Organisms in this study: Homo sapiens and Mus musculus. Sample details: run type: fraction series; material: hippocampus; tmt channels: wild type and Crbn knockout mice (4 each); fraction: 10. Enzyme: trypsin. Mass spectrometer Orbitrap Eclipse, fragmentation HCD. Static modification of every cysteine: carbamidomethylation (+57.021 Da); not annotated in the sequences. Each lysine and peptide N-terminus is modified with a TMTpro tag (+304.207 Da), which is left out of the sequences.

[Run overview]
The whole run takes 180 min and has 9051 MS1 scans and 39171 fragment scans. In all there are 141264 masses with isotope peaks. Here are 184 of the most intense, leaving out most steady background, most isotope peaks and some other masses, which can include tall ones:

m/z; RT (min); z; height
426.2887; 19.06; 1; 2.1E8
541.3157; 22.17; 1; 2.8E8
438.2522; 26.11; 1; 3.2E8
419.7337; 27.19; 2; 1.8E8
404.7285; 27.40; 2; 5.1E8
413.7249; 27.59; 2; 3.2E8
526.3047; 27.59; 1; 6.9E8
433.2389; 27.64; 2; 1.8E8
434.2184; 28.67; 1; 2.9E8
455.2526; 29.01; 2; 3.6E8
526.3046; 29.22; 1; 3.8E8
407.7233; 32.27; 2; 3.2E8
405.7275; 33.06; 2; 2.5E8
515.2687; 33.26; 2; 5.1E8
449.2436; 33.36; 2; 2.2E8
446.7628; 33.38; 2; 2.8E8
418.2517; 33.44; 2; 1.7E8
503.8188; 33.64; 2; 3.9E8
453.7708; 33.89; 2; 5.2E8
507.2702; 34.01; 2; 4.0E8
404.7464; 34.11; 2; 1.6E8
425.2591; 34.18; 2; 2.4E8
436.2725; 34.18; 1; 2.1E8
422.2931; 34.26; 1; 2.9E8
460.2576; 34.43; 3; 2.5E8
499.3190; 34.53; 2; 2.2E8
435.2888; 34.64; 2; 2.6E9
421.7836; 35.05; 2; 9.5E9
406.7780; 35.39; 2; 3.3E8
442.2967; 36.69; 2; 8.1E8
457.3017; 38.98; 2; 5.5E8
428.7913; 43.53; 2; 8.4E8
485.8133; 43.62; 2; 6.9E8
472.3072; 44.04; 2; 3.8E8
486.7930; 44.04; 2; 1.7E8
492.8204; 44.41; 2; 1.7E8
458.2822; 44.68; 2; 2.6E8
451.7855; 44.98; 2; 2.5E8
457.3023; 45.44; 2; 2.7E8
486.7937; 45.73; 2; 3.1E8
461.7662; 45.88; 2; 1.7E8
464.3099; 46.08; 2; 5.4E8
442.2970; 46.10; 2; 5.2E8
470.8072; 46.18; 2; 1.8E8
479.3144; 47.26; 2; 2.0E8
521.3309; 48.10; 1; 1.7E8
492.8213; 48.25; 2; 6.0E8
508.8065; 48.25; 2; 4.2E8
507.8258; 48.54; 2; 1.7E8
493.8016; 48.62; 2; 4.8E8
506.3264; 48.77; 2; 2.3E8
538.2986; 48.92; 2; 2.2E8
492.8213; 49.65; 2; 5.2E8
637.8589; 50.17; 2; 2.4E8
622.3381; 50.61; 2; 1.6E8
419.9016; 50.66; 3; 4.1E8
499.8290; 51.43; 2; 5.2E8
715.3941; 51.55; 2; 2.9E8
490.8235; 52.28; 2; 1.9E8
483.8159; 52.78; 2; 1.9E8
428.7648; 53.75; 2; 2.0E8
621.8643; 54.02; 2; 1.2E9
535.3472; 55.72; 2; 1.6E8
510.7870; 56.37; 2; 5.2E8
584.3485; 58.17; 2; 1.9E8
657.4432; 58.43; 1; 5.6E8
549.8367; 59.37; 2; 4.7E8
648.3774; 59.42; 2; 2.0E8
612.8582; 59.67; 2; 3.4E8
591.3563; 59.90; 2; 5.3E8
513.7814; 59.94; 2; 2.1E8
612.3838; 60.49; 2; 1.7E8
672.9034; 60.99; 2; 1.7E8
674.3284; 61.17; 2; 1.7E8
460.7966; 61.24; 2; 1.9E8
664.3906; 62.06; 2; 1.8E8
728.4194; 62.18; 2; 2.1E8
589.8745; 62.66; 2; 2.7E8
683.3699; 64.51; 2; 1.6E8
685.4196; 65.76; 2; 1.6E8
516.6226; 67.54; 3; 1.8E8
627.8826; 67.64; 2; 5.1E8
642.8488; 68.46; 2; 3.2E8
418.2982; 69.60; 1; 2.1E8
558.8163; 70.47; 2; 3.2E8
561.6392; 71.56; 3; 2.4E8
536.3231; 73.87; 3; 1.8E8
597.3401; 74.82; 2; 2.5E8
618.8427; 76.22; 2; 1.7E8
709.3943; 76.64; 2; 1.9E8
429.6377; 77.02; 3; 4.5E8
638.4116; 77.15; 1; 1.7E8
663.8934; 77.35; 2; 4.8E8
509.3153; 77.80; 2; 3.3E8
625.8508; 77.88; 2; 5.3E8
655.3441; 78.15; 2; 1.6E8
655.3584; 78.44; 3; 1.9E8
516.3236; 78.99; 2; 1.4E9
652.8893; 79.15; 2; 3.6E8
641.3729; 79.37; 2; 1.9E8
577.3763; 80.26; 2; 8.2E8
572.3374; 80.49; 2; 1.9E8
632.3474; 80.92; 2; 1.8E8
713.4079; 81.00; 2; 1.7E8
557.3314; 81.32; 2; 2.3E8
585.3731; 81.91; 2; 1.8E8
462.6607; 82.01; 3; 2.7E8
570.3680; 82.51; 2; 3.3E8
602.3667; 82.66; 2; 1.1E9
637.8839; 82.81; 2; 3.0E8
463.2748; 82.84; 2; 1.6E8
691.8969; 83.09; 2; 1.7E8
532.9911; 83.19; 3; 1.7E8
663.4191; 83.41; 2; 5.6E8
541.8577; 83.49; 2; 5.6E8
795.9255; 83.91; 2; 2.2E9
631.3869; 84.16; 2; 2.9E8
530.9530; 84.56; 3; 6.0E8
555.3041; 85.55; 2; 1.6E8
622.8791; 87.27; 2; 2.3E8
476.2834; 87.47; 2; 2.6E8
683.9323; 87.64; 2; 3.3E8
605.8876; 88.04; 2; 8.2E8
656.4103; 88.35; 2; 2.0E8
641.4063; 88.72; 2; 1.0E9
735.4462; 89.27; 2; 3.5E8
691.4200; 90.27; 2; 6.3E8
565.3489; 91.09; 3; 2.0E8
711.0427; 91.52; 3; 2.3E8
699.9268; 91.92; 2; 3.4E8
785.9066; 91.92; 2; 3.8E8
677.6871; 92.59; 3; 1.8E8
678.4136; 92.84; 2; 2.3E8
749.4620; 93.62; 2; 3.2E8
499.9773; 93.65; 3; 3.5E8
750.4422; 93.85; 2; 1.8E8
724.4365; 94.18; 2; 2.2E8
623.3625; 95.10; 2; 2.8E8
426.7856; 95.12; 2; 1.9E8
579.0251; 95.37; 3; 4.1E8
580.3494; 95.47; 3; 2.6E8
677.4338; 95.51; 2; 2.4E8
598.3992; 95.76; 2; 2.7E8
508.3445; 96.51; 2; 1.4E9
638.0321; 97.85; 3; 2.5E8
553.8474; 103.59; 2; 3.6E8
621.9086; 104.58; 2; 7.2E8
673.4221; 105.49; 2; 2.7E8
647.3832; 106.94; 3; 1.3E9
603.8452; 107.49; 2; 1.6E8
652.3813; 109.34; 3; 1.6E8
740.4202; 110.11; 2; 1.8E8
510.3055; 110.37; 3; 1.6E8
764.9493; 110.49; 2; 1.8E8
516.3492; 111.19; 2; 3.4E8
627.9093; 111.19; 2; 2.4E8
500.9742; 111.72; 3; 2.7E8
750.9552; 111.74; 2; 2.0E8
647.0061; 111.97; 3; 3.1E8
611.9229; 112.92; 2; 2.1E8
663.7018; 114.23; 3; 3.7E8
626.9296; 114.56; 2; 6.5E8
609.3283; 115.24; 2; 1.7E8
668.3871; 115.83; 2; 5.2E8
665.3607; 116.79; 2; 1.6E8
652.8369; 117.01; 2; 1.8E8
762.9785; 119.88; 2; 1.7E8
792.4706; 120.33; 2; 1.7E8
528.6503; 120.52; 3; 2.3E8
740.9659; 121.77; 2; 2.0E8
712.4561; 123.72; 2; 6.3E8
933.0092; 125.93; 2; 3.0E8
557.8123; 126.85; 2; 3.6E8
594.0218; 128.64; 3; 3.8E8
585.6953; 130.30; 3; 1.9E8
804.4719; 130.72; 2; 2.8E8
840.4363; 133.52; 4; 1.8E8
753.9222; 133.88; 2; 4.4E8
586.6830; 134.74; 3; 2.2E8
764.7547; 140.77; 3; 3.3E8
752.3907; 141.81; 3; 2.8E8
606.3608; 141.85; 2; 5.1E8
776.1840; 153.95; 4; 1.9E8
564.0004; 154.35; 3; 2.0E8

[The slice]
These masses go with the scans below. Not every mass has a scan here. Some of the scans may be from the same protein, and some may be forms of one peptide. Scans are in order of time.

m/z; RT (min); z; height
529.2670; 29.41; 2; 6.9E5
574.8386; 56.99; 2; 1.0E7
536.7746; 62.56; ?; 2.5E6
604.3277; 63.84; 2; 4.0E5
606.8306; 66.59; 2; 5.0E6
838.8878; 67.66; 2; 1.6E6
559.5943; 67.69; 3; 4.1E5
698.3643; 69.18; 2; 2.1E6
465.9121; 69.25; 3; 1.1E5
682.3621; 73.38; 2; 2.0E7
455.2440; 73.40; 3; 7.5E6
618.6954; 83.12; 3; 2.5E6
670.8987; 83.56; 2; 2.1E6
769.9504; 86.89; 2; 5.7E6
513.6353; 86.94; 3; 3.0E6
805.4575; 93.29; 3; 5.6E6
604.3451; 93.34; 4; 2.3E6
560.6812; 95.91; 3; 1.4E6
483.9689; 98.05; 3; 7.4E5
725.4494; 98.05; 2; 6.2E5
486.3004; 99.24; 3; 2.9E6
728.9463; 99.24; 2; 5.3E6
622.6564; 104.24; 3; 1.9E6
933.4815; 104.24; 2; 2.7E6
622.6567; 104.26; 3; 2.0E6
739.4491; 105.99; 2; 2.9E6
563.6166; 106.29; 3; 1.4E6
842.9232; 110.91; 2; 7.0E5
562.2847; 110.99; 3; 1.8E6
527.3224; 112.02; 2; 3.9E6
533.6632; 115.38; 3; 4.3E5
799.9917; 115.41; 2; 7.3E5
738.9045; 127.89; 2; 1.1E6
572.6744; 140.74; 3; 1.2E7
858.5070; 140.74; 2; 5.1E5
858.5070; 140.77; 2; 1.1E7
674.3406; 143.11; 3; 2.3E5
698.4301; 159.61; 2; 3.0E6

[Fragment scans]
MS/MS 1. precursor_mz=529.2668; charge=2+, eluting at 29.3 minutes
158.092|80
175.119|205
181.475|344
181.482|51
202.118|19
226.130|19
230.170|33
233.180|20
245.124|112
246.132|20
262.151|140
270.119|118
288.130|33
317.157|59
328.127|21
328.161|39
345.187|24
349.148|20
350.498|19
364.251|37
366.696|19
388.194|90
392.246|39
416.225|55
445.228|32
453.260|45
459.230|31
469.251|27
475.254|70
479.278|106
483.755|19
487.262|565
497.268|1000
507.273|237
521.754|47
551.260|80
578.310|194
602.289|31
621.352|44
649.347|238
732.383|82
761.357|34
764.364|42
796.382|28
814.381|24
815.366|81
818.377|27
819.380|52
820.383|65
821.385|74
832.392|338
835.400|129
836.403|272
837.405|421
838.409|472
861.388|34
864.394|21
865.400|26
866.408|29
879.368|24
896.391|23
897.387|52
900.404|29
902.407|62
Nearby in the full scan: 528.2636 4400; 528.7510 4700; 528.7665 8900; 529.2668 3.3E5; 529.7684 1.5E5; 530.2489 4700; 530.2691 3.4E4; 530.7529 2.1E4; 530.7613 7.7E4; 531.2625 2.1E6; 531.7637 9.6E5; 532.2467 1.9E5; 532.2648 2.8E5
Peaks accounted for: 158.092 is y1-NH3+; 175.119 is y1+; 245.124 is y2-NH3+; 262.151 is y2+; 345.187 is y3-CH4SO+; 364.251 is a1+; 392.246 is b1+; 416.225 is y4-CH4SO+; 479.278 is a2+; 487.262 is y5-CH4SO+; 497.268 is parent-CH4SO++; 507.273 is b2+; 551.260 is y5+; 578.310 is b3+; 602.289 is y6-CH4SO+; 621.352 is a4+; 649.347 is b4+; 732.383 is b5-CH4SO+; 796.382 is b5+; 865.400 is b6-H2O+; 866.408 is b6-H2O+ isotope
Proposed peptide: SDAAM(+15.99)SR
Estimated confidence: 0.99

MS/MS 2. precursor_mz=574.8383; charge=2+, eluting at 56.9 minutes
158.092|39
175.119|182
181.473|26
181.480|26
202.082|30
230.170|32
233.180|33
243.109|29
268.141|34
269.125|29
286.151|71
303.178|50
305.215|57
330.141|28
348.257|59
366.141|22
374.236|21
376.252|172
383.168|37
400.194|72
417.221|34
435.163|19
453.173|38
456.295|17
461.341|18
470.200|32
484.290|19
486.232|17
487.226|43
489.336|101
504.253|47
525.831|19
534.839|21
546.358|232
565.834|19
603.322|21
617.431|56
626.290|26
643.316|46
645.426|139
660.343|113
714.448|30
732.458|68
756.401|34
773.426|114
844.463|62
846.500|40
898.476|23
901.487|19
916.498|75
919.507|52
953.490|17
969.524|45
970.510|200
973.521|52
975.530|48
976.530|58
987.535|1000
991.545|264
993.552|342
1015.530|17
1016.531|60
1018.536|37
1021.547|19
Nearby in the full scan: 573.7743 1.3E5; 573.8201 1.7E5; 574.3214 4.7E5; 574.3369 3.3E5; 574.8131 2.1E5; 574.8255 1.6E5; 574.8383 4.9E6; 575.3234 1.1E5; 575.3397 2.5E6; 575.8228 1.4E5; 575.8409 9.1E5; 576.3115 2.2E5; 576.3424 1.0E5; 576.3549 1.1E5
Peaks accounted for: 158.092 is y1-NH3+; 175.119 is y1+; 286.151 is y2-NH3+; 303.178 is y2+; 305.215 is whole tag; 330.141 is internal-SNQ; 348.257 is a1+; 376.252 is b1+; 400.194 is y3-NH3+; 417.221 is y3+; 461.341 is a2+; 487.226 is y4-NH3+; 489.336 is b2+; 504.253 is y4+; 546.358 is b3+; 565.834 is parent-H2O++; 603.322 is y5+; 617.431 is a4+; 643.316 is y6-NH3+; 645.426 is b4+; 660.343 is y6+; 714.448 is b5-H2O+; 732.458 is b5+; 756.401 is y7-NH3+; 773.426 is y7+; 846.500 is b6+
Proposed peptide: AIGVSNQR
Estimated confidence: 0.99

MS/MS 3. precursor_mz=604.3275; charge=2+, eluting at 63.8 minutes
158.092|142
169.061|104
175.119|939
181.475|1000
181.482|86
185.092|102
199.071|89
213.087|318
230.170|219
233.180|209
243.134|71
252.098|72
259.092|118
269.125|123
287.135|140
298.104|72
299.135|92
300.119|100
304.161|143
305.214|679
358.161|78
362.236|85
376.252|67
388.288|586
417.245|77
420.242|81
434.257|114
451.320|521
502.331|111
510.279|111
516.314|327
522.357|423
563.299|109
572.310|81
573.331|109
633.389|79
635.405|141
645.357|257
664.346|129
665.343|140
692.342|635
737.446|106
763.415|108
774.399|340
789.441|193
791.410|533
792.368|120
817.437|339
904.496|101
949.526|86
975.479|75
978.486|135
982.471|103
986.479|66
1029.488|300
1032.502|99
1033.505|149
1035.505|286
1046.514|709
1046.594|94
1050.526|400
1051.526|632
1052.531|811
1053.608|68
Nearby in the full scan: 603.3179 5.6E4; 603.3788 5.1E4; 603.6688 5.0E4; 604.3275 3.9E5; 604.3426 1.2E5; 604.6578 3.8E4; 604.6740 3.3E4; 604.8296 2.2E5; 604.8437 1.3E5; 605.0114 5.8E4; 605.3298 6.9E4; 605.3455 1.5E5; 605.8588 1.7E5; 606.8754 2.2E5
Peaks accounted for: 158.092 is y1-NH3+; 175.119 is y1+; 287.135 is y2-NH3+; 304.161 is y2+; 305.214 is whole tag; 358.161 is internal-EEV; 417.245 is y3+; 434.257 is b1+; 516.314 is y4+; 563.299 is b2+; 645.357 is y5+; 664.346 is a3+; 692.342 is b3+; 763.415 is a4+; 774.399 is y6+; 791.410 is b4+; 904.496 is b5+
Proposed peptide: EEEVIER
Estimated confidence: 0.99

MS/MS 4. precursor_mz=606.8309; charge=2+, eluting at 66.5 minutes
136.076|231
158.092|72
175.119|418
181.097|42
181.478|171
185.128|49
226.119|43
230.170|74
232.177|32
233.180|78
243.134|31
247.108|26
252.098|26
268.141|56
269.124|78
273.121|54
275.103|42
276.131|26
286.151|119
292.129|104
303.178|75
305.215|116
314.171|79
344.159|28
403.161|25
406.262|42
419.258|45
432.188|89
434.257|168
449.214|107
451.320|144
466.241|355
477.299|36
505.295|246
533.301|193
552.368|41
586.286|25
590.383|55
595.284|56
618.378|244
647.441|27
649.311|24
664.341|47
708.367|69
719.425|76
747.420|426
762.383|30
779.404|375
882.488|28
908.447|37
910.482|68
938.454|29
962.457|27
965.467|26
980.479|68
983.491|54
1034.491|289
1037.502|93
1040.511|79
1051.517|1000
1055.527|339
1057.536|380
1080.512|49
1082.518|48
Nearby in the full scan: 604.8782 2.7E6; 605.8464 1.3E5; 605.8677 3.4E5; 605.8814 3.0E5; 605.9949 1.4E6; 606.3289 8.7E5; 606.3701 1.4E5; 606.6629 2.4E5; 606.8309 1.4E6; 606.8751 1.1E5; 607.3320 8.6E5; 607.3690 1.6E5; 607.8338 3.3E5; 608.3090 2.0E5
Peaks accounted for: 136.076 is imm(Y); 158.092 is y1-NH3+; 175.119 is y1+; 185.128 is internal-AL; 243.134 is internal-LE; 286.151 is y2-NH3+; 292.129 is internal-YQ; 303.178 is y2+; 305.215 is whole tag; 314.171 is internal-ALE; 406.262 is a1+; 434.257 is b1+; 449.214 is y3-NH3+; 466.241 is y3+; 477.299 is a2+; 505.295 is b2+; 590.383 is a3+; 595.284 is y4+; 618.378 is b3+; 708.367 is y5+; 719.425 is a4+; 747.420 is b4+; 762.383 is y6-NH3+; 779.404 is y6+; 882.488 is a5+; 910.482 is b5+
Proposed peptide: EALEYQR
Estimated confidence: 0.99

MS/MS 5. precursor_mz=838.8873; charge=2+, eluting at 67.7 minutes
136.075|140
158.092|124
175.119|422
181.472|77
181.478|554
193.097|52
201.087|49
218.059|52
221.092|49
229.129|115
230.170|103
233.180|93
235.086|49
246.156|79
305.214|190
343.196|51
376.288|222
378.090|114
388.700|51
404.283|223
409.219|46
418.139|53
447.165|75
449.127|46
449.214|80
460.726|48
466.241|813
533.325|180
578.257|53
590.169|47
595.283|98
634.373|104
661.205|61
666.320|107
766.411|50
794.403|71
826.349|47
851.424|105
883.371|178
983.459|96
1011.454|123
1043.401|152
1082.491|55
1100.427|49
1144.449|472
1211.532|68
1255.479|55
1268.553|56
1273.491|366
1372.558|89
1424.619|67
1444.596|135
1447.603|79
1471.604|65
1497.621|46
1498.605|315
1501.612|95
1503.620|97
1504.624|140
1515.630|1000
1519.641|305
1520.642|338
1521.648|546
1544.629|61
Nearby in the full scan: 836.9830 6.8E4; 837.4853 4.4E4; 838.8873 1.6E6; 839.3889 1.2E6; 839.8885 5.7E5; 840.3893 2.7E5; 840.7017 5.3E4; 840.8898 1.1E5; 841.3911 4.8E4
Peaks accounted for: 136.075 is imm(Y); 158.092 is y1-NH3+; 175.119 is y1+; 193.097 is internal-GY-CO; 201.087 is internal-AE; 218.059 is internal-CG; 221.092 is internal-GY; 229.129 is y2-NH3+; 246.156 is y2+; 305.214 is whole tag; 376.288 is a1+; 378.090 is internal-CGC; 404.283 is b1+; 409.219 is y3+; 418.139 is internal-GCAE; 449.127 is internal-CGCA; 449.214 is y4-NH3+; 466.241 is y4+; 533.325 is b2+; 578.257 is y5-NH3+; 595.283 is y5+; 634.373 is b3+; 666.320 is y6+; 766.411 is a4+; 794.403 is b4+; 826.349 is y7+; 851.424 is b5+; 883.371 is y8+; 983.459 is a6+; 1011.454 is b6+; 1043.401 is y9+; 1082.491 is b7+; 1144.449 is y10+; 1211.532 is b8+; 1255.479 is y11-H2O+; 1268.553 is b9+; 1273.491 is y11+
Proposed peptide: VETCGCAEGYAR
Estimated confidence: 0.99

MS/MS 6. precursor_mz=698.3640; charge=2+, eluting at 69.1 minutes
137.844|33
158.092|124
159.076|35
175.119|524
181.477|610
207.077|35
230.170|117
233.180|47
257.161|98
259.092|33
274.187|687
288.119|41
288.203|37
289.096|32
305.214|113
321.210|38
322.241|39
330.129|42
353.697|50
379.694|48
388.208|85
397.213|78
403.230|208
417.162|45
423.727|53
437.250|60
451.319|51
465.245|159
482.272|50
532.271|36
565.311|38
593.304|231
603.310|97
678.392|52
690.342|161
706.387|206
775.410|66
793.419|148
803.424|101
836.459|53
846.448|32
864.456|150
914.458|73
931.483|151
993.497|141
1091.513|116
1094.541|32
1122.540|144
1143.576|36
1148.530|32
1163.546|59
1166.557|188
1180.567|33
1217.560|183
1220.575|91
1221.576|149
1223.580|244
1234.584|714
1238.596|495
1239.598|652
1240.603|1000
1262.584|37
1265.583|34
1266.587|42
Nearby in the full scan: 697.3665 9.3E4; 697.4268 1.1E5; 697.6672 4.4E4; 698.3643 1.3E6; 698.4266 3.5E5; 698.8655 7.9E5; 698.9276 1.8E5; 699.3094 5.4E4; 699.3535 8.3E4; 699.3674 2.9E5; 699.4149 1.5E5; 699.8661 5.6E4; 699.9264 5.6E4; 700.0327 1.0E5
Peaks accounted for: 158.092 is y1-NH3+; 175.119 is y1+; 257.161 is y2-NH3+; 274.187 is y2+; 288.119 is internal-SAE; 305.214 is whole tag; 330.129 is internal-AEE; 403.230 is y3+; 417.162 is internal-SAEE; 437.250 is a1+; 465.245 is b1+; 532.271 is y4+; 565.311 is a2+; 593.304 is b2+; 603.310 is y5+; 678.392 is a3+; 690.342 is y6+; 706.387 is b3+; 775.410 is b4-H2O+; 793.419 is b4+; 803.424 is y7+; 836.459 is a5+; 846.448 is b5-H2O+; 864.456 is b5+; 914.458 is y8-NH3+; 931.483 is y8+; 993.497 is b6+; 1094.541 is a7+; 1122.540 is b7+
Proposed peptide: CQLSAEEVR
Estimated confidence: 0.99

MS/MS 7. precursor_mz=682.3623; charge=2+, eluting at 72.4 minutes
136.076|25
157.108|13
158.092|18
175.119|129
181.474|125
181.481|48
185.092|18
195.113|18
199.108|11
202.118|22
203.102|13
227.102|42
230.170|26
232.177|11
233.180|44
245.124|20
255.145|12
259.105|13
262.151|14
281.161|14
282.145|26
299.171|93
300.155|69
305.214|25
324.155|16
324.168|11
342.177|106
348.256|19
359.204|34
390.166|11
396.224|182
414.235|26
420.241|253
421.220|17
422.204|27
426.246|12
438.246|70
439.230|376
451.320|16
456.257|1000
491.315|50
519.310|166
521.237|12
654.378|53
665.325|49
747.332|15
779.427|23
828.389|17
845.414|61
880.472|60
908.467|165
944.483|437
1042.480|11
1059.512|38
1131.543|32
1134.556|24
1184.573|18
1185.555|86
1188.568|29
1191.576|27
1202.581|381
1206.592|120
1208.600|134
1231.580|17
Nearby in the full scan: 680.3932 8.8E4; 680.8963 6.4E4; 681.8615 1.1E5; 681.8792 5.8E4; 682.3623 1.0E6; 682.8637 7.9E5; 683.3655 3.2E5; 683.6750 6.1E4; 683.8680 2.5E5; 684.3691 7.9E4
Peaks accounted for: 136.076 is imm(Y); 157.108 is y1-H2O+; 158.092 is y1-NH3+; 175.119 is y1+; 185.092 is internal-PS; 195.113 is internal-PP; 199.108 is internal-PE-CO; 227.102 is internal-PE; 245.124 is y2-NH3+; 262.151 is y2+; 282.145 is internal-PPS; 305.214 is whole tag; 324.155 is internal-PEP; 342.177 is y3-NH3+; 359.204 is y3+; 390.166 is internal-YPE; 420.241 is b1+; 438.246 is y4-H2O+; 439.230 is y4-NH3+; 456.257 is y4+; 491.315 is a2+; 519.310 is b2+; 654.378 is a3+; 665.325 is y6-NH3+; 779.427 is b4+; 828.389 is y7-NH3+; 845.414 is y7+; 880.472 is a5+; 908.467 is b5+; 944.483 is y8+
Proposed peptide: DVYPEPPSR
Estimated confidence: 0.99

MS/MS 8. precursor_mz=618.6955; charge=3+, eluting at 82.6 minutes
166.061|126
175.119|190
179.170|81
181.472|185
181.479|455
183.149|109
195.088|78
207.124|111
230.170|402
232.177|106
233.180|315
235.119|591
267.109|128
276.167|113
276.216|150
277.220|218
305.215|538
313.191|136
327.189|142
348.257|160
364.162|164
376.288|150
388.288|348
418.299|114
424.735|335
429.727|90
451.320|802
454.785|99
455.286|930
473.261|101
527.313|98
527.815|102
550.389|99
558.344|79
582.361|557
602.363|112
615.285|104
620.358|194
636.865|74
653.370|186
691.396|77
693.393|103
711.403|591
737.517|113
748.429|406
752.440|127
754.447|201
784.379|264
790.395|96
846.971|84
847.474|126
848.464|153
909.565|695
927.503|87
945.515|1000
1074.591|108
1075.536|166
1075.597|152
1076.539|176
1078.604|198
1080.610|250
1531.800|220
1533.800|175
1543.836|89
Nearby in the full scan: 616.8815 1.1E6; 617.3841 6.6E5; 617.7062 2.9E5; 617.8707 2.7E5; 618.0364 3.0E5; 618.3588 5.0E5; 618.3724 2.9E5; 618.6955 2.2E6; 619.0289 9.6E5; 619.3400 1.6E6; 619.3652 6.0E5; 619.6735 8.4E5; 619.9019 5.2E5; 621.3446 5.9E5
Peaks accounted for: 305.215 is whole tag; 364.162 is internal-PHE; 424.735 is y4++; 451.320 is y1+; 455.286 is b3++; 473.261 is y5++; 582.361 is y2+; 636.865 is b6++; 693.393 is y3-H2O+; 711.403 is y3+; 737.517 is b1+; 848.464 is y4+; 909.565 is b3+; 927.503 is y5-H2O+; 945.515 is y5+
Proposed peptide: KGDPHEMK
Estimated confidence: 0.99

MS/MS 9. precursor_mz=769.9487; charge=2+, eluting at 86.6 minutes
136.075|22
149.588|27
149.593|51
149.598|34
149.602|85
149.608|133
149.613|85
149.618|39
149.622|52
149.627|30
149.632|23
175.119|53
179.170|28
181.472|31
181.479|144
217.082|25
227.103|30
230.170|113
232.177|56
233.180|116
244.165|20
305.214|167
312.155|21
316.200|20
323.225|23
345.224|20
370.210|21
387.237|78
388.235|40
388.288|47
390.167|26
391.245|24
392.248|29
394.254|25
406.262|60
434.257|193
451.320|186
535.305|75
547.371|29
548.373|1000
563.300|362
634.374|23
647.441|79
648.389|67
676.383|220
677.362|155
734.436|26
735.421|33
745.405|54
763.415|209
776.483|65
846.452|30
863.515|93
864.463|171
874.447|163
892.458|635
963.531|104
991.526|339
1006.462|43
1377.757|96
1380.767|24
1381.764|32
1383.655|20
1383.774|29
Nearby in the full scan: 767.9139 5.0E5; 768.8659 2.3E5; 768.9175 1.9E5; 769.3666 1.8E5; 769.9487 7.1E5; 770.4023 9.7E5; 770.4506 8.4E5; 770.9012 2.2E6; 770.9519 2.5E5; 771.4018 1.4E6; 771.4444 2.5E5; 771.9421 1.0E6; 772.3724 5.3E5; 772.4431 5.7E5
Peaks accounted for: 217.082 is internal-SE; 305.214 is whole tag; 406.262 is a1+; 434.257 is b1+; 451.320 is y1+; 535.305 is a2+; 548.373 is y2+; 563.300 is b2+; 647.441 is y3+; 648.389 is a3+; 676.383 is b3+; 735.421 is a4+; 745.405 is b4-H2O+; 763.415 is b4+; 776.483 is y4+; 863.515 is y5+; 864.463 is a5+; 874.447 is b5-H2O+; 892.458 is b5+; 963.531 is a6+; 991.526 is b6+
Proposed peptide: EEISEVPK
Estimated confidence: 0.95

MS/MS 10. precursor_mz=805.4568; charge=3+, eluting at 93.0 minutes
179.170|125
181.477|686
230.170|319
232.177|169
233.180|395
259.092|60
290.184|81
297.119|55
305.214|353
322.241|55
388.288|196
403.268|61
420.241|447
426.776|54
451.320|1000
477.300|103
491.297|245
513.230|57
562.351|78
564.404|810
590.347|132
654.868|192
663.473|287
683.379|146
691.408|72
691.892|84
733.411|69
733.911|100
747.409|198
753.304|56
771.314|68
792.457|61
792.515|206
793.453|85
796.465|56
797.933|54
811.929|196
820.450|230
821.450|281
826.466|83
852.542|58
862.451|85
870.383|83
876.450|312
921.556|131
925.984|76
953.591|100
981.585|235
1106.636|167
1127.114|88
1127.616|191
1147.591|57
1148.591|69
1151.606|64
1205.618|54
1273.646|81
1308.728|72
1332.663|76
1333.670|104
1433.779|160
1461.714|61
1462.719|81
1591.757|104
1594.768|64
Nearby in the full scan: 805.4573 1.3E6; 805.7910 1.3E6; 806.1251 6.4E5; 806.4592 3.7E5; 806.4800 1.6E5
Peaks accounted for: 259.092 is internal-EE; 305.214 is whole tag; 420.241 is b1+; 426.776 is b2++; 451.320 is y1+; 491.297 is b3++; 513.230 is internal-PTEGQ; 562.351 is internal-KE; 564.404 is y2+; 590.347 is b5++; 654.868 is b6++; 663.473 is y3+; 683.379 is b7++; 747.409 is b8++; 792.515 is y4+; 811.929 is b9++; 852.542 is b2+; 876.450 is b10++; 921.556 is y5+; 925.984 is b11++; 953.591 is a3+; 981.585 is b3+; 1106.636 is y7+; 1308.728 is b6+; 1433.779 is y10+
Proposed peptide: DKEPTEGQEEVLK
Estimated confidence: 0.99

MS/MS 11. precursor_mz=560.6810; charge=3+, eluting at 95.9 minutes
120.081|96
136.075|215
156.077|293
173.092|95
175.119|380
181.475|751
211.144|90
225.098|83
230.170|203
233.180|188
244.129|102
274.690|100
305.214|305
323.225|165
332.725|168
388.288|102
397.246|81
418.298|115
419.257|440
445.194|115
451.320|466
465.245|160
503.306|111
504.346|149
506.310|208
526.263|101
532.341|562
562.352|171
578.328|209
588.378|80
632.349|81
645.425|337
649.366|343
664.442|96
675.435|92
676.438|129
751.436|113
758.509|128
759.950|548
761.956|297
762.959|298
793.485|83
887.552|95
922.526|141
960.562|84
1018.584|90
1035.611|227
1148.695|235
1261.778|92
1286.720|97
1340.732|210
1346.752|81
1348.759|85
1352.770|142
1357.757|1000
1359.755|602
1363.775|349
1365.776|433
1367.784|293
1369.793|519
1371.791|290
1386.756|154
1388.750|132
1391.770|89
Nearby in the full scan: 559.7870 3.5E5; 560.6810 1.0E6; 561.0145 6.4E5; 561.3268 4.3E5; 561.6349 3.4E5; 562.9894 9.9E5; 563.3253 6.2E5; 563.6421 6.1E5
Peaks accounted for: 323.225 is b3++; 332.725 is y3++; 397.246 is y4++; 418.298 is b1+; 451.320 is y1+; 645.425 is b3+; 664.442 is y3+; 793.485 is y4+; 887.552 is b5+; 1018.584 is y6-NH3+; 1035.611 is y6+
Proposed peptide: LRAEIENVK
Estimated confidence: 0.45

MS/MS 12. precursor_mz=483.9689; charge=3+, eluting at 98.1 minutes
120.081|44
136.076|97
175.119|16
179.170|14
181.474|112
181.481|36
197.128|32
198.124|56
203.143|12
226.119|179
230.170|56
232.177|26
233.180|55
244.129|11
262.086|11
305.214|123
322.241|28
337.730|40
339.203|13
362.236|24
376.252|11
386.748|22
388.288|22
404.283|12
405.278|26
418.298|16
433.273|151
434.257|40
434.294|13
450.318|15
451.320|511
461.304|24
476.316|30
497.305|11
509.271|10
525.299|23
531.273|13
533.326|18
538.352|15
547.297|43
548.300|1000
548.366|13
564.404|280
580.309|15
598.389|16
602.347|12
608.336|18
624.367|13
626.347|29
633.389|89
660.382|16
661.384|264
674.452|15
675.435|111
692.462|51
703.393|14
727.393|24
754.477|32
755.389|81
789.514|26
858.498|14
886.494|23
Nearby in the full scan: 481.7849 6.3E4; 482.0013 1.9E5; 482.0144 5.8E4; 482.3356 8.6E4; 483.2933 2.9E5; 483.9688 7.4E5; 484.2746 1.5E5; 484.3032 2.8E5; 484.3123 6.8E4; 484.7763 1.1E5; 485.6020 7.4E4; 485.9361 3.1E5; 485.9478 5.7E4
Peaks accounted for: 198.124 is internal-PQ-CO; 226.119 is internal-PQ; 305.214 is whole tag; 339.203 is internal-LPQ; 386.748 is y4-NH3++; 405.278 is a1+; 433.273 is b1+; 434.294 is y1-NH3+; 451.320 is y1+; 531.273 is b2-NH3+; 548.300 is b2+; 564.404 is y2+; 633.389 is a3+; 661.384 is b3+; 674.452 is y3-H2O+; 675.435 is y3-NH3+; 692.462 is y3+; 789.514 is y4+; 858.498 is a5+; 886.494 is b5+
Proposed peptide: QDLPQIK
Estimated confidence: 0.99

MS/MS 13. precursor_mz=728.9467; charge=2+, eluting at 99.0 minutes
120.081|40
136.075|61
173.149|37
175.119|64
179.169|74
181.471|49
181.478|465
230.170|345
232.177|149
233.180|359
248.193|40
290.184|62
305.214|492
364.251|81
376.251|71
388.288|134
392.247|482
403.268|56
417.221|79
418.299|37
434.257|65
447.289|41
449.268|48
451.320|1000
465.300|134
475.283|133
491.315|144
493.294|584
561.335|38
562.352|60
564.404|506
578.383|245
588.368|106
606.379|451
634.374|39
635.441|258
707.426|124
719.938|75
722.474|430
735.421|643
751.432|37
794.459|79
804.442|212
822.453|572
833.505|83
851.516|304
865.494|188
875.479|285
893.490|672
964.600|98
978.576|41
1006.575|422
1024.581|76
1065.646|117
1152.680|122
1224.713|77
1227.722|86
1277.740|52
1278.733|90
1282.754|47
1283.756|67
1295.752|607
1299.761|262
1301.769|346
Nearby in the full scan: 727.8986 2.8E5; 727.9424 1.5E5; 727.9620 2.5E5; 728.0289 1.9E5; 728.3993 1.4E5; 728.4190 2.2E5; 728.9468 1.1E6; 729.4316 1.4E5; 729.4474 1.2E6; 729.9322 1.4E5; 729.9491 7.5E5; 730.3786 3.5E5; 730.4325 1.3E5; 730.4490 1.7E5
Peaks accounted for: 305.214 is whole tag; 364.251 is a1+; 392.247 is b1+; 451.320 is y1+; 465.300 is a2+; 475.283 is b2-H2O+; 493.294 is b2+; 564.404 is y2+; 578.383 is a3+; 588.368 is b3-H2O+; 606.379 is b3+; 635.441 is y3+; 707.426 is a4+; 719.938 is parent-H2O++; 722.474 is y4+; 735.421 is b4+; 794.459 is a5+; 804.442 is b5-H2O+; 822.453 is b5+; 833.505 is y5-H2O+; 851.516 is y5+; 865.494 is a6+; 875.479 is b6-H2O+; 893.490 is b6+; 964.600 is y6+; 978.576 is a7+; 1006.575 is b7+; 1065.646 is y7+
Proposed peptide: STIESALK
Estimated confidence: 0.99

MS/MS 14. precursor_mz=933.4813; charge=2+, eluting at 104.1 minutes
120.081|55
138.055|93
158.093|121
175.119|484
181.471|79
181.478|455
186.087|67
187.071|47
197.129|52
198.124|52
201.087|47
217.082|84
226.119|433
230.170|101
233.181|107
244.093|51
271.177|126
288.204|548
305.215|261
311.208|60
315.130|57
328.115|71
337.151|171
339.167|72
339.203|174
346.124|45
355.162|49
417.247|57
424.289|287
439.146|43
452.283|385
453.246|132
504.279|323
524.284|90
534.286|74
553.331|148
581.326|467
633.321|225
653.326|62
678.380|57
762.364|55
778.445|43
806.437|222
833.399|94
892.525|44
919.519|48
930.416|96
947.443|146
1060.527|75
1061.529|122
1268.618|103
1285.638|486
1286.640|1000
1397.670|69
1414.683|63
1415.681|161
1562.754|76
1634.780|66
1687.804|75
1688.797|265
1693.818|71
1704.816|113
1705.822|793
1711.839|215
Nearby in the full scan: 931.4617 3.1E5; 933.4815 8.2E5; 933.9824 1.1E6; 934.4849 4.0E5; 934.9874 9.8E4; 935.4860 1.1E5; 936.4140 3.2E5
Peaks accounted for: 120.081 is imm(F); 158.093 is y1-NH3+; 175.119 is y1+; 186.087 is internal-NA; 198.124 is internal-PQ-CO; 201.087 is internal-AE; 217.082 is internal-ES; 226.119 is internal-PQ; 271.177 is y2-NH3+; 288.204 is y2+; 305.215 is whole tag; 315.130 is internal-NAE; 328.115 is internal-EES-H2O; 337.151 is internal-EPQ-H2O; 339.203 is internal-PQI; 346.124 is internal-EES; 355.162 is internal-EPQ; 417.247 is y3+; 424.289 is a1+; 452.283 is b1+; 453.246 is internal-PQIN; 504.279 is y4+; 524.284 is internal-PQINA; 553.331 is a2+; 581.326 is b2+; 633.321 is y5+; 653.326 is internal-PQINAE; 678.380 is b3+; 762.364 is y6+; 778.445 is a4+; 806.437 is b4+; 833.399 is y7+; 919.519 is b5+; 930.416 is y8-NH3+; 947.443 is y8+; 1060.527 is y9+; 1268.618 is y11-NH3+; 1285.638 is y11+; 1414.683 is y12+
Proposed peptide: FEPQINAEESEIR
Estimated confidence: 0.99

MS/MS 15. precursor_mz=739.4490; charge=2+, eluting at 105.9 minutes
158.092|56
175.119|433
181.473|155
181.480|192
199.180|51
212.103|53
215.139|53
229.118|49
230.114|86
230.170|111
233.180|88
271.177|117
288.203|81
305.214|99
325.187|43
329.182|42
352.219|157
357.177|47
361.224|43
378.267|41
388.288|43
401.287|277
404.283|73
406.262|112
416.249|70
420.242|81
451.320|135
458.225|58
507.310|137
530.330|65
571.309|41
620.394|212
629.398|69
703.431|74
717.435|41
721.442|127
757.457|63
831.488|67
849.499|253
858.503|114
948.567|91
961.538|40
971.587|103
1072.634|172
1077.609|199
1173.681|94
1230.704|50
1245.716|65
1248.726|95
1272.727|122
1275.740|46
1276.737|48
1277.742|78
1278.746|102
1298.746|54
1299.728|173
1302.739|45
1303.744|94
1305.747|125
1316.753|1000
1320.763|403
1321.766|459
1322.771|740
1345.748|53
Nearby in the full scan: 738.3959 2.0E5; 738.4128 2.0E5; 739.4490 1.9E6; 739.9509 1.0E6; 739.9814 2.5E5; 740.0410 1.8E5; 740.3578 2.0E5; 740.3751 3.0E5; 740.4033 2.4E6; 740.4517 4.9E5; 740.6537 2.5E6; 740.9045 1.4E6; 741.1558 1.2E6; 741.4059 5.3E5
Peaks accounted for: 158.092 is y1-NH3+; 175.119 is y1+; 271.177 is y2-NH3+; 288.203 is y2+; 305.214 is whole tag; 329.182 is internal-TQV; 357.177 is internal-QVE; 378.267 is a1+; 401.287 is y3+; 406.262 is b1+; 458.225 is internal-TQVE; 507.310 is b2+; 530.330 is y4+; 620.394 is b3+; 629.398 is y5+; 703.431 is b4-H2O+; 721.442 is b4+; 757.457 is y6+; 831.488 is b5-H2O+; 849.499 is b5+; 858.503 is y7+; 948.567 is b6+; 971.587 is y8+; 1072.634 is y9+; 1077.609 is b7+
Proposed peptide: TTLTQVEIIR
Estimated confidence: 0.99

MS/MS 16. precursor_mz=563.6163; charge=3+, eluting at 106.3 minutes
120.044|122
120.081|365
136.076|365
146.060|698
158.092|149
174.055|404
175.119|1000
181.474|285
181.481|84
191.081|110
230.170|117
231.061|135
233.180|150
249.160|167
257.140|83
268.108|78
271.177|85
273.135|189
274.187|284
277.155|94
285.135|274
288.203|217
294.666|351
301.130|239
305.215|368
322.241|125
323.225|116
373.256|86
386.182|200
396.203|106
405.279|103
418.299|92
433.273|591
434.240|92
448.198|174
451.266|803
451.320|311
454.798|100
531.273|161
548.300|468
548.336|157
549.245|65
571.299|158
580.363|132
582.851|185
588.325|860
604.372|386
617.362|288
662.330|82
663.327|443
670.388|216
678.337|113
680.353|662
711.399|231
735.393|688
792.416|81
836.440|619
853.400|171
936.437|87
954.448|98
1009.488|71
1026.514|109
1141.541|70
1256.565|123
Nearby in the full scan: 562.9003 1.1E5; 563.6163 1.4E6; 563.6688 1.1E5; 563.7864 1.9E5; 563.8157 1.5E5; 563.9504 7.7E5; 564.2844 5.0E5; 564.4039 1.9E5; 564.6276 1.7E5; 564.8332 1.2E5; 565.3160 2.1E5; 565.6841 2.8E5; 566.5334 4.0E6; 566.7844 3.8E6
Peaks accounted for: 120.081 is imm(F); 136.076 is imm(Y); 158.092 is y1-NH3+; 175.119 is y1+; 231.061 is internal-DD; 249.160 is internal-YL-CO; 257.140 is internal-FH-CO; 271.177 is y2-NH3+; 273.135 is internal-HY-CO; 277.155 is internal-YL; 285.135 is internal-FH; 288.203 is y2+; 294.666 is y4++; 301.130 is internal-HY; 305.215 is whole tag; 386.182 is internal-TFH; 405.279 is a1+; 433.273 is b1+; 434.240 is y3-NH3+; 448.198 is internal-FHY; 451.266 is y3+; 531.273 is b2-NH3+; 548.300 is b2+; 549.245 is internal-TFHY; 571.299 is y4-NH3+; 588.325 is y4+; 663.327 is b3+; 735.393 is y5+; 836.440 is y6+; 853.400 is b4+; 936.437 is b5-H2O+; 954.448 is b5+; 1009.488 is y7-NH3+; 1026.514 is y7+; 1141.541 is y8+; 1256.565 is y9+
Proposed peptide: QDDW(+3.99)TFHYLR
Estimated confidence: 0.90

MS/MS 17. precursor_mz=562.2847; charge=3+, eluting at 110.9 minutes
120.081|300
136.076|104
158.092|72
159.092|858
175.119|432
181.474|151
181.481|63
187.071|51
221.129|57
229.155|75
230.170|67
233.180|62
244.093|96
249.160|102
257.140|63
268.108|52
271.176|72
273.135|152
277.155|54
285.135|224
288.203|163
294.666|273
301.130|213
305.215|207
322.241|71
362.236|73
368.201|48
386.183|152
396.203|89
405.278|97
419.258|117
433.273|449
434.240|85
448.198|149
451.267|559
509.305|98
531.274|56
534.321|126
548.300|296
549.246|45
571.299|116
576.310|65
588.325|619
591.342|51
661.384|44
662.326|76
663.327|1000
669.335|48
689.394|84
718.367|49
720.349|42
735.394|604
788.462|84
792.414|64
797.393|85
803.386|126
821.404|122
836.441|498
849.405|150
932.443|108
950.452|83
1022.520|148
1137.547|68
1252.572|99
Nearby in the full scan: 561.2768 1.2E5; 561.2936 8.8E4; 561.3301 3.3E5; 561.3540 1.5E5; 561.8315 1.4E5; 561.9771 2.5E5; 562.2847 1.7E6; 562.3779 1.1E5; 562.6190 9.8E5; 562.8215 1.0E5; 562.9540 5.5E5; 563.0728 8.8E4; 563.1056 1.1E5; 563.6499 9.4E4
Against scan 16, the neutral mass is about 3.99 Da lighter. The peaks in common include that scan's b3+, y1+, y2+, y3+, y4+, y4++, y5+ and y6+. Moved by the same mass: that scan's b4+ to 849.405, b5+ to 950.452, y7+ to 1022.520, y8+ to 1137.547, y9+ to 1252.572.
Peaks accounted for: 120.081 is imm(F); 136.076 is imm(Y); 158.092 is y1-NH3+; 159.092 is imm(W); 175.119 is y1+; 249.160 is internal-YL-CO; 257.140 is internal-FH-CO; 271.176 is y2-NH3+; 273.135 is internal-HY-CO; 277.155 is internal-YL; 285.135 is internal-FH; 288.203 is y2+; 294.666 is y4++; 301.130 is internal-HY; 305.215 is whole tag; 368.201 is y5++; 386.183 is internal-TFH; 405.278 is a1+; 433.273 is b1+; 434.240 is y3-NH3+; 448.198 is internal-FHY; 451.267 is y3+; 531.274 is b2-NH3+; 548.300 is b2+; 549.246 is internal-TFHY; 571.299 is y4-NH3+; 588.325 is y4+; 663.327 is b3+; 718.367 is y5-NH3+; 735.394 is y5+; 836.441 is y6+; 849.405 is b4+; 932.443 is b5-H2O+; 950.452 is b5+; 1022.520 is y7+; 1137.547 is y8+; 1252.572 is y9+
Proposed peptide: QDDWTFHYLR
Estimated confidence: 0.99

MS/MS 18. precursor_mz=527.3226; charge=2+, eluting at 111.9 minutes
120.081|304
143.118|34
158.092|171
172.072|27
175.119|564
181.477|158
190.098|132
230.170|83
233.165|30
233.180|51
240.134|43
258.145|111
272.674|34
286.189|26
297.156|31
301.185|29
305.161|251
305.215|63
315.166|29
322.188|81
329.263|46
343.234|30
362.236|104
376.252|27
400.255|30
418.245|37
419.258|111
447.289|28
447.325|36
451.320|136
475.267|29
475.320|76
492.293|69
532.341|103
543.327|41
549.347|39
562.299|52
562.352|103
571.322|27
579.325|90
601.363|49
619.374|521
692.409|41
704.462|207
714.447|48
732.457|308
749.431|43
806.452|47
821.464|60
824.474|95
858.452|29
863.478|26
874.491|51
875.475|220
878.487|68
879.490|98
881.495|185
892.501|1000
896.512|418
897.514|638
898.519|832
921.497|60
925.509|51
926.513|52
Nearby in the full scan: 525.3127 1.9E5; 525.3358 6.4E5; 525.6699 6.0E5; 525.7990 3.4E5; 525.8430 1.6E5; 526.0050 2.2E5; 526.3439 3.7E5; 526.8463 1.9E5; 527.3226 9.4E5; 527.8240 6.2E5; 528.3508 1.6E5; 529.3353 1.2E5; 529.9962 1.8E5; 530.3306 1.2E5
Peaks accounted for: 120.081 is imm(F); 158.092 is y1-NH3+; 175.119 is y1+; 240.134 is internal-LSG-H2O; 258.145 is internal-LSG; 305.161 is y2-NH3+; 305.215 is whole tag; 322.188 is y2+; 362.236 is b1+; 418.245 is y3-NH3+; 447.325 is a2+; 475.267 is y4-NH3+; 475.320 is b2+; 492.293 is y4+; 562.299 is y5-NH3+; 562.352 is b3+; 579.325 is y5+; 601.363 is b4-H2O+; 619.374 is b4+; 692.409 is y6+; 704.462 is a5+; 714.447 is b5-H2O+; 732.457 is b5+
Proposed peptide: GLSGLFR
Estimated confidence: 0.98

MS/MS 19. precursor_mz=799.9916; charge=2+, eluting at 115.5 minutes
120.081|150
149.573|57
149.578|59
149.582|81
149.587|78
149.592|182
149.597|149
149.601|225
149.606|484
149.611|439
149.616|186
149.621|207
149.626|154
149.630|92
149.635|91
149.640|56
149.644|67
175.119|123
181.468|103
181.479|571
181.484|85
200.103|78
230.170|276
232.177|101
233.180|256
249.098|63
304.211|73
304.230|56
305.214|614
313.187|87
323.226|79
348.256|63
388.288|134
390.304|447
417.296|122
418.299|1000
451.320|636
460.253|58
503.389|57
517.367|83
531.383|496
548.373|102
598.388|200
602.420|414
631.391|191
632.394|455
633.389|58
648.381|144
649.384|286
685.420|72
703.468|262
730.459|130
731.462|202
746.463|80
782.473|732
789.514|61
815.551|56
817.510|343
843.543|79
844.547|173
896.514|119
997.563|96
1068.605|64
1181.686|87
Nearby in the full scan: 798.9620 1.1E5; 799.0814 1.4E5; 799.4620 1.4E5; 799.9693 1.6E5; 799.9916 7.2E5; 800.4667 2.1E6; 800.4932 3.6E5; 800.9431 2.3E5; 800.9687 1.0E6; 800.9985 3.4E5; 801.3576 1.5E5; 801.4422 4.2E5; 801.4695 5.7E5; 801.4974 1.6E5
Peaks accounted for: 120.081 is imm(F); 305.214 is whole tag; 390.304 is a1+; 418.299 is b1+; 451.320 is y1+; 503.389 is a2+; 531.383 is b2+; 598.388 is y2+; 602.420 is b3+; 685.420 is y3+; 703.468 is b4+; 782.473 is y4+; 789.514 is a5+; 817.510 is b5+; 896.514 is y5+; 997.563 is y6+; 1068.605 is y7+; 1181.686 is y8+
Proposed peptide: LLATNPSFK
Estimated confidence: 0.99

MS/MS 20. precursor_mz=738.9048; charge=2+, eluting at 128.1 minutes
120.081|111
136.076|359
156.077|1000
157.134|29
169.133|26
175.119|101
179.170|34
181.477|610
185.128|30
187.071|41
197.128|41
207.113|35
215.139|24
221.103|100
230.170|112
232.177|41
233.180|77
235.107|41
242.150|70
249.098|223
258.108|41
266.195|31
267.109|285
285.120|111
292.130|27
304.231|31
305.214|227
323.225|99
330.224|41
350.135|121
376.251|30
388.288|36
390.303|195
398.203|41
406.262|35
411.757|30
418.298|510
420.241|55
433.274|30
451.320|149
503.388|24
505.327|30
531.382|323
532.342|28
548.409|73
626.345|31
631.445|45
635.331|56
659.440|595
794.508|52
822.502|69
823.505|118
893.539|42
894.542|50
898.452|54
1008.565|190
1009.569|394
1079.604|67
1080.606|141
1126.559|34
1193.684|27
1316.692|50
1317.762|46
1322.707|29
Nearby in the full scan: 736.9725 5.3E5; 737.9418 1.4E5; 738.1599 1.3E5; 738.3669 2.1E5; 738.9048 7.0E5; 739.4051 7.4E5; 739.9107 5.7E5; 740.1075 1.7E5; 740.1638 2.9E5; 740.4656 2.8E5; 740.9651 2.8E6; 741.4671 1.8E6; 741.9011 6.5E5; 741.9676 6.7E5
Peaks accounted for: 136.076 is imm(Y); 156.077 is y1+; 157.134 is internal-AL-CO; 185.128 is internal-AL; 187.071 is internal-AD; 207.113 is internal-YA-CO; 235.107 is internal-YA; 242.150 is internal-LQ; 258.108 is internal-ADA; 267.109 is y2-H2O+; 285.120 is y2+; 292.130 is internal-QY; 305.214 is whole tag; 350.135 is internal-YAD; 390.303 is a1+; 398.203 is y3+; 418.298 is b1+; 503.388 is a2+; 531.382 is b2+; 631.445 is a3+; 659.440 is b3+; 794.508 is a4+; 822.502 is b4+; 893.539 is b5+; 1008.565 is b6+; 1079.604 is b7+
Proposed peptide: LLQYADALEH
Estimated confidence: 0.99

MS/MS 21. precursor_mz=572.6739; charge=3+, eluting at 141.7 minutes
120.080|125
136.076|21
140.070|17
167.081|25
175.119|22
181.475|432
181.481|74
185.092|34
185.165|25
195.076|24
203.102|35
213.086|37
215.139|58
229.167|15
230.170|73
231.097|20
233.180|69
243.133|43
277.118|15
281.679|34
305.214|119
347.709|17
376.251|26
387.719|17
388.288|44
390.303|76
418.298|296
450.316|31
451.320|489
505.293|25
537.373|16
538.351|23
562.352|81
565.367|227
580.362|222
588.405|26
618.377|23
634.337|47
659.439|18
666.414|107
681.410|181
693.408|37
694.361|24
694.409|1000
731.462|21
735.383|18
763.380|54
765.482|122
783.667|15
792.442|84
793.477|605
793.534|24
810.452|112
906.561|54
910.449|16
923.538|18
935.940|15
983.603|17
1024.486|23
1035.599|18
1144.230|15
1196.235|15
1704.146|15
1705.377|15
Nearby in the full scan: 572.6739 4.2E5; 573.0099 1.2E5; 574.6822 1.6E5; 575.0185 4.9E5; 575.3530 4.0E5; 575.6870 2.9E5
Peaks accounted for: 120.080 is imm(F); 203.102 is internal-ET-CO; 213.086 is internal-ET-H2O; 215.139 is internal-IE-CO; 231.097 is internal-ET; 243.133 is internal-IE; 277.118 is internal-FE; 281.679 is y2-H2O++; 305.214 is whole tag; 390.303 is a1+; 418.298 is b1+; 451.320 is y1+; 537.373 is a2+; 562.352 is y2-H2O+; 565.367 is b2+; 580.362 is y2+; 666.414 is a3+; 681.410 is y3+; 694.409 is b3+; 765.482 is a4+; 792.442 is y4-H2O+; 793.477 is b4+; 810.452 is y4+; 906.561 is b5+; 923.538 is y5+; 1035.599 is b6+
Proposed peptide: LFEVIETEK
Estimated confidence: 0.99

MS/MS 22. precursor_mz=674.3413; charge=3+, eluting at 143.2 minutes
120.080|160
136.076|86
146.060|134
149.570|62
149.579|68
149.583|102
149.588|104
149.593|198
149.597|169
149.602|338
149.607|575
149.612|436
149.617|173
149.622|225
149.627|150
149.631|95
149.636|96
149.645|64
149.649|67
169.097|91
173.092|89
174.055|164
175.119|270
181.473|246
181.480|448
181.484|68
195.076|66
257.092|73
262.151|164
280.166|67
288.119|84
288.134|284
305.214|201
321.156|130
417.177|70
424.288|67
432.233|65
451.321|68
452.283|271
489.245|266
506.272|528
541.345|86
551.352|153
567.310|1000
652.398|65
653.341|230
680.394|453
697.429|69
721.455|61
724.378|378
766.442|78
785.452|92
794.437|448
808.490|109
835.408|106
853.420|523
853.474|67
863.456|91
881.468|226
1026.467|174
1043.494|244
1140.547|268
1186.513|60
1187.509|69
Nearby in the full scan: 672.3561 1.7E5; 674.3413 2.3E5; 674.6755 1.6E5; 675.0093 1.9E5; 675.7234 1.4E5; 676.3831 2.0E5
Peaks accounted for: 120.080 is imm(F); 136.076 is imm(Y); 169.097 is internal-PA; 175.119 is y1+; 288.134 is internal-PW(+3.99); 305.214 is whole tag; 321.156 is y2-NH3+; 417.177 is internal-PW(+3.99)E; 424.288 is a1+; 452.283 is b1+; 489.245 is y4-NH3+; 506.272 is y4+; 567.310 is b2+; 652.398 is a3+; 653.341 is y5+; 680.394 is b3+; 724.378 is y6+; 766.442 is a4+; 794.437 is b4+; 835.408 is y7-H2O+; 853.420 is y7+; 853.474 is a5+; 863.456 is b5-H2O+; 881.468 is b5+; 1026.467 is y8-NH3+; 1043.494 is y8+; 1140.547 is y9+
Proposed peptide: FDLNSPW(+3.99)EAFPAYR
Estimated confidence: 0.90

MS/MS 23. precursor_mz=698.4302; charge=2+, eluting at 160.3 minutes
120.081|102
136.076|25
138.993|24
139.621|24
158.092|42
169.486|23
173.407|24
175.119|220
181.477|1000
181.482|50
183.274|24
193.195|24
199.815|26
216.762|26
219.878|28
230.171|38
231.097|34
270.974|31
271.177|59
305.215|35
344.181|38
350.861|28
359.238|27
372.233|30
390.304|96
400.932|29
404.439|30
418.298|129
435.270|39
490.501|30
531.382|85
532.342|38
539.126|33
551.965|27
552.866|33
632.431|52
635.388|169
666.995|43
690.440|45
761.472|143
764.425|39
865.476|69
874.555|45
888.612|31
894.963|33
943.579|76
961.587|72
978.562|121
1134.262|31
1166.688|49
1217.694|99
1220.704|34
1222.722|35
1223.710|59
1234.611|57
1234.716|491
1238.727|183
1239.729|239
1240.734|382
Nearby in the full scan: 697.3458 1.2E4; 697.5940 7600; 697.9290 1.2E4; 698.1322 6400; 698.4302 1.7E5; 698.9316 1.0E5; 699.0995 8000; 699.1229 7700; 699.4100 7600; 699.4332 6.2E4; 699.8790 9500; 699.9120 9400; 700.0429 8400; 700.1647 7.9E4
Peaks accounted for: 120.081 is imm(F); 158.092 is y1-NH3+; 175.119 is y1+; 271.177 is y2-NH3+; 305.215 is whole tag; 344.181 is internal-LTE; 390.304 is a1+; 418.298 is b1+; 435.270 is y3+; 531.382 is b2+; 632.431 is b3+; 635.388 is y5+; 761.472 is b4+; 764.425 is y6+; 865.476 is y7+; 874.555 is b5+; 943.579 is b6-H2O+; 961.587 is b6+; 978.562 is y8+
Proposed peptide: LLTELSFLR
Estimated confidence: 0.99

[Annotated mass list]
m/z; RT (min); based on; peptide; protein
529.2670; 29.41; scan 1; SDAAM(+15.99)SR; Jph1
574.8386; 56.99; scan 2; AIGVSNQR; Gk (or a close relative)
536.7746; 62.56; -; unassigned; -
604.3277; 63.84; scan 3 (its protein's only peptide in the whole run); EEEVIER; Ly6g6e (or a close relative) (rests on one peptide)
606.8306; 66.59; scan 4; EALEYQR; Smarcc2
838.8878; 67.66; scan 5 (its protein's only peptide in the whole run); VETCGCAEGYAR; Vps26c (rests on one peptide)
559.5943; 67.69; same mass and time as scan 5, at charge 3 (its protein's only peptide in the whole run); VETCGCAEGYAR; Vps26c (rests on one peptide)
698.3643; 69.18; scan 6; CQLSAEEVR; C2cd2l
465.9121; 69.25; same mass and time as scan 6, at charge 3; CQLSAEEVR; C2cd2l
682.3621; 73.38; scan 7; DVYPEPPSR; Ndufb10
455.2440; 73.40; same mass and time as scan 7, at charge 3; DVYPEPPSR; Ndufb10
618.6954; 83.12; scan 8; KGDPHEMK; Ndufa10
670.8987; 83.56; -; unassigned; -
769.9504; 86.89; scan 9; EEISEVPK; Smarcc2 (or a close relative)
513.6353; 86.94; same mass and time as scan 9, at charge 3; EEISEVPK; Smarcc2 (or a close relative)
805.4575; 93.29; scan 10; DKEPTEGQEEVLK; Smarcc2
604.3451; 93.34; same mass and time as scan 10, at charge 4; DKEPTEGQEEVLK; Smarcc2
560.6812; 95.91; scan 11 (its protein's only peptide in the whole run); LRAEIENVK (only a guess); KRT76 of Homo sapiens (or a close relative), a contaminant, if the peptide is right (rests on one peptide)
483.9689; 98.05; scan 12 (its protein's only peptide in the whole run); QDLPQIK; Rmnd1 (rests on one peptide)
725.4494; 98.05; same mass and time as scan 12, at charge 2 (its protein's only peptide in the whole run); QDLPQIK; Rmnd1 (rests on one peptide)
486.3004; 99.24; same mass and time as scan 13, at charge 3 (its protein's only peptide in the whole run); STIESALK; Taco1 (rests on one peptide)
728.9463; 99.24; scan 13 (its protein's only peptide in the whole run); STIESALK; Taco1 (rests on one peptide)
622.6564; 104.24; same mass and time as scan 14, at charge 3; FEPQINAEESEIR; Gk (or a close relative)
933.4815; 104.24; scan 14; FEPQINAEESEIR; Gk (or a close relative)
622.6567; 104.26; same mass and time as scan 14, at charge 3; FEPQINAEESEIR; Gk (or a close relative)
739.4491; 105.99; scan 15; TTLTQVEIIR; Arhgef26
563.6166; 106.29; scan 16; QDDW(+3.99)TFHYLR; Ndufa10
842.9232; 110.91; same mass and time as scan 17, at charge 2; QDDWTFHYLR; Ndufa10
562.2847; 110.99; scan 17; QDDWTFHYLR; Ndufa10
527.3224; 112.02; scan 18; GLSGLFR; Trim46
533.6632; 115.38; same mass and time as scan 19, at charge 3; LLATNPSFK; Arhgef26
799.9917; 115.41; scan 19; LLATNPSFK; Arhgef26
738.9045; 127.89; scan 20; LLQYADALEH; Ndufa10
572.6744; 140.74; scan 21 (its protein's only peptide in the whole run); LFEVIETEK; Mark2 (or a close relative) (rests on one peptide)
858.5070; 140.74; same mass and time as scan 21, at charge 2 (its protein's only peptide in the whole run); LFEVIETEK; Mark2 (or a close relative) (rests on one peptide)
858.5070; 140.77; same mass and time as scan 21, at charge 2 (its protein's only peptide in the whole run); LFEVIETEK; Mark2 (or a close relative) (rests on one peptide)
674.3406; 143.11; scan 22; FDLNSPW(+3.99)EAFPAYR; Ndufs3
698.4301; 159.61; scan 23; LLTELSFLR; Trim46

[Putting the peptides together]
- Scans 2 and 14: 2 peptides of Glycerol kinase (Gk, Q64516). These scans cover residues 87-94 and 493-505 of its 559 residues. Each could also come from a close relative.
- Scans 4, 9 and 10: 3 peptides of SWI/SNF complex subunit SMARCC2 (Smarcc2, Q6PDG5). These scans cover residues 788-795, 824-836 and 918-924 of its 1213 residues. 1 of the peptides could also come from a close relative.
- Scans 8, 16, 17 and 20: 3 peptides of NADH dehydrogenase [ubiquinone] 1 alpha subcomplex subunit 10, mitochondrial (Ndufa10, Q99LC3). These scans cover residues 140-149, 221-228 and 286-295 of its 355 residues.
- Scans 15 and 19: 2 peptides of Rho guanine nucleotide exchange factor 26 (Arhgef26, D3YYY8). These scans cover residues 544-552 and 787-796 of its 869 residues.
- Scans 18 and 23: 2 peptides of Tripartite motif-containing protein 46 (Trim46, Q7TNM2). These scans cover residues 143-149 and 420-428 of its 759 residues.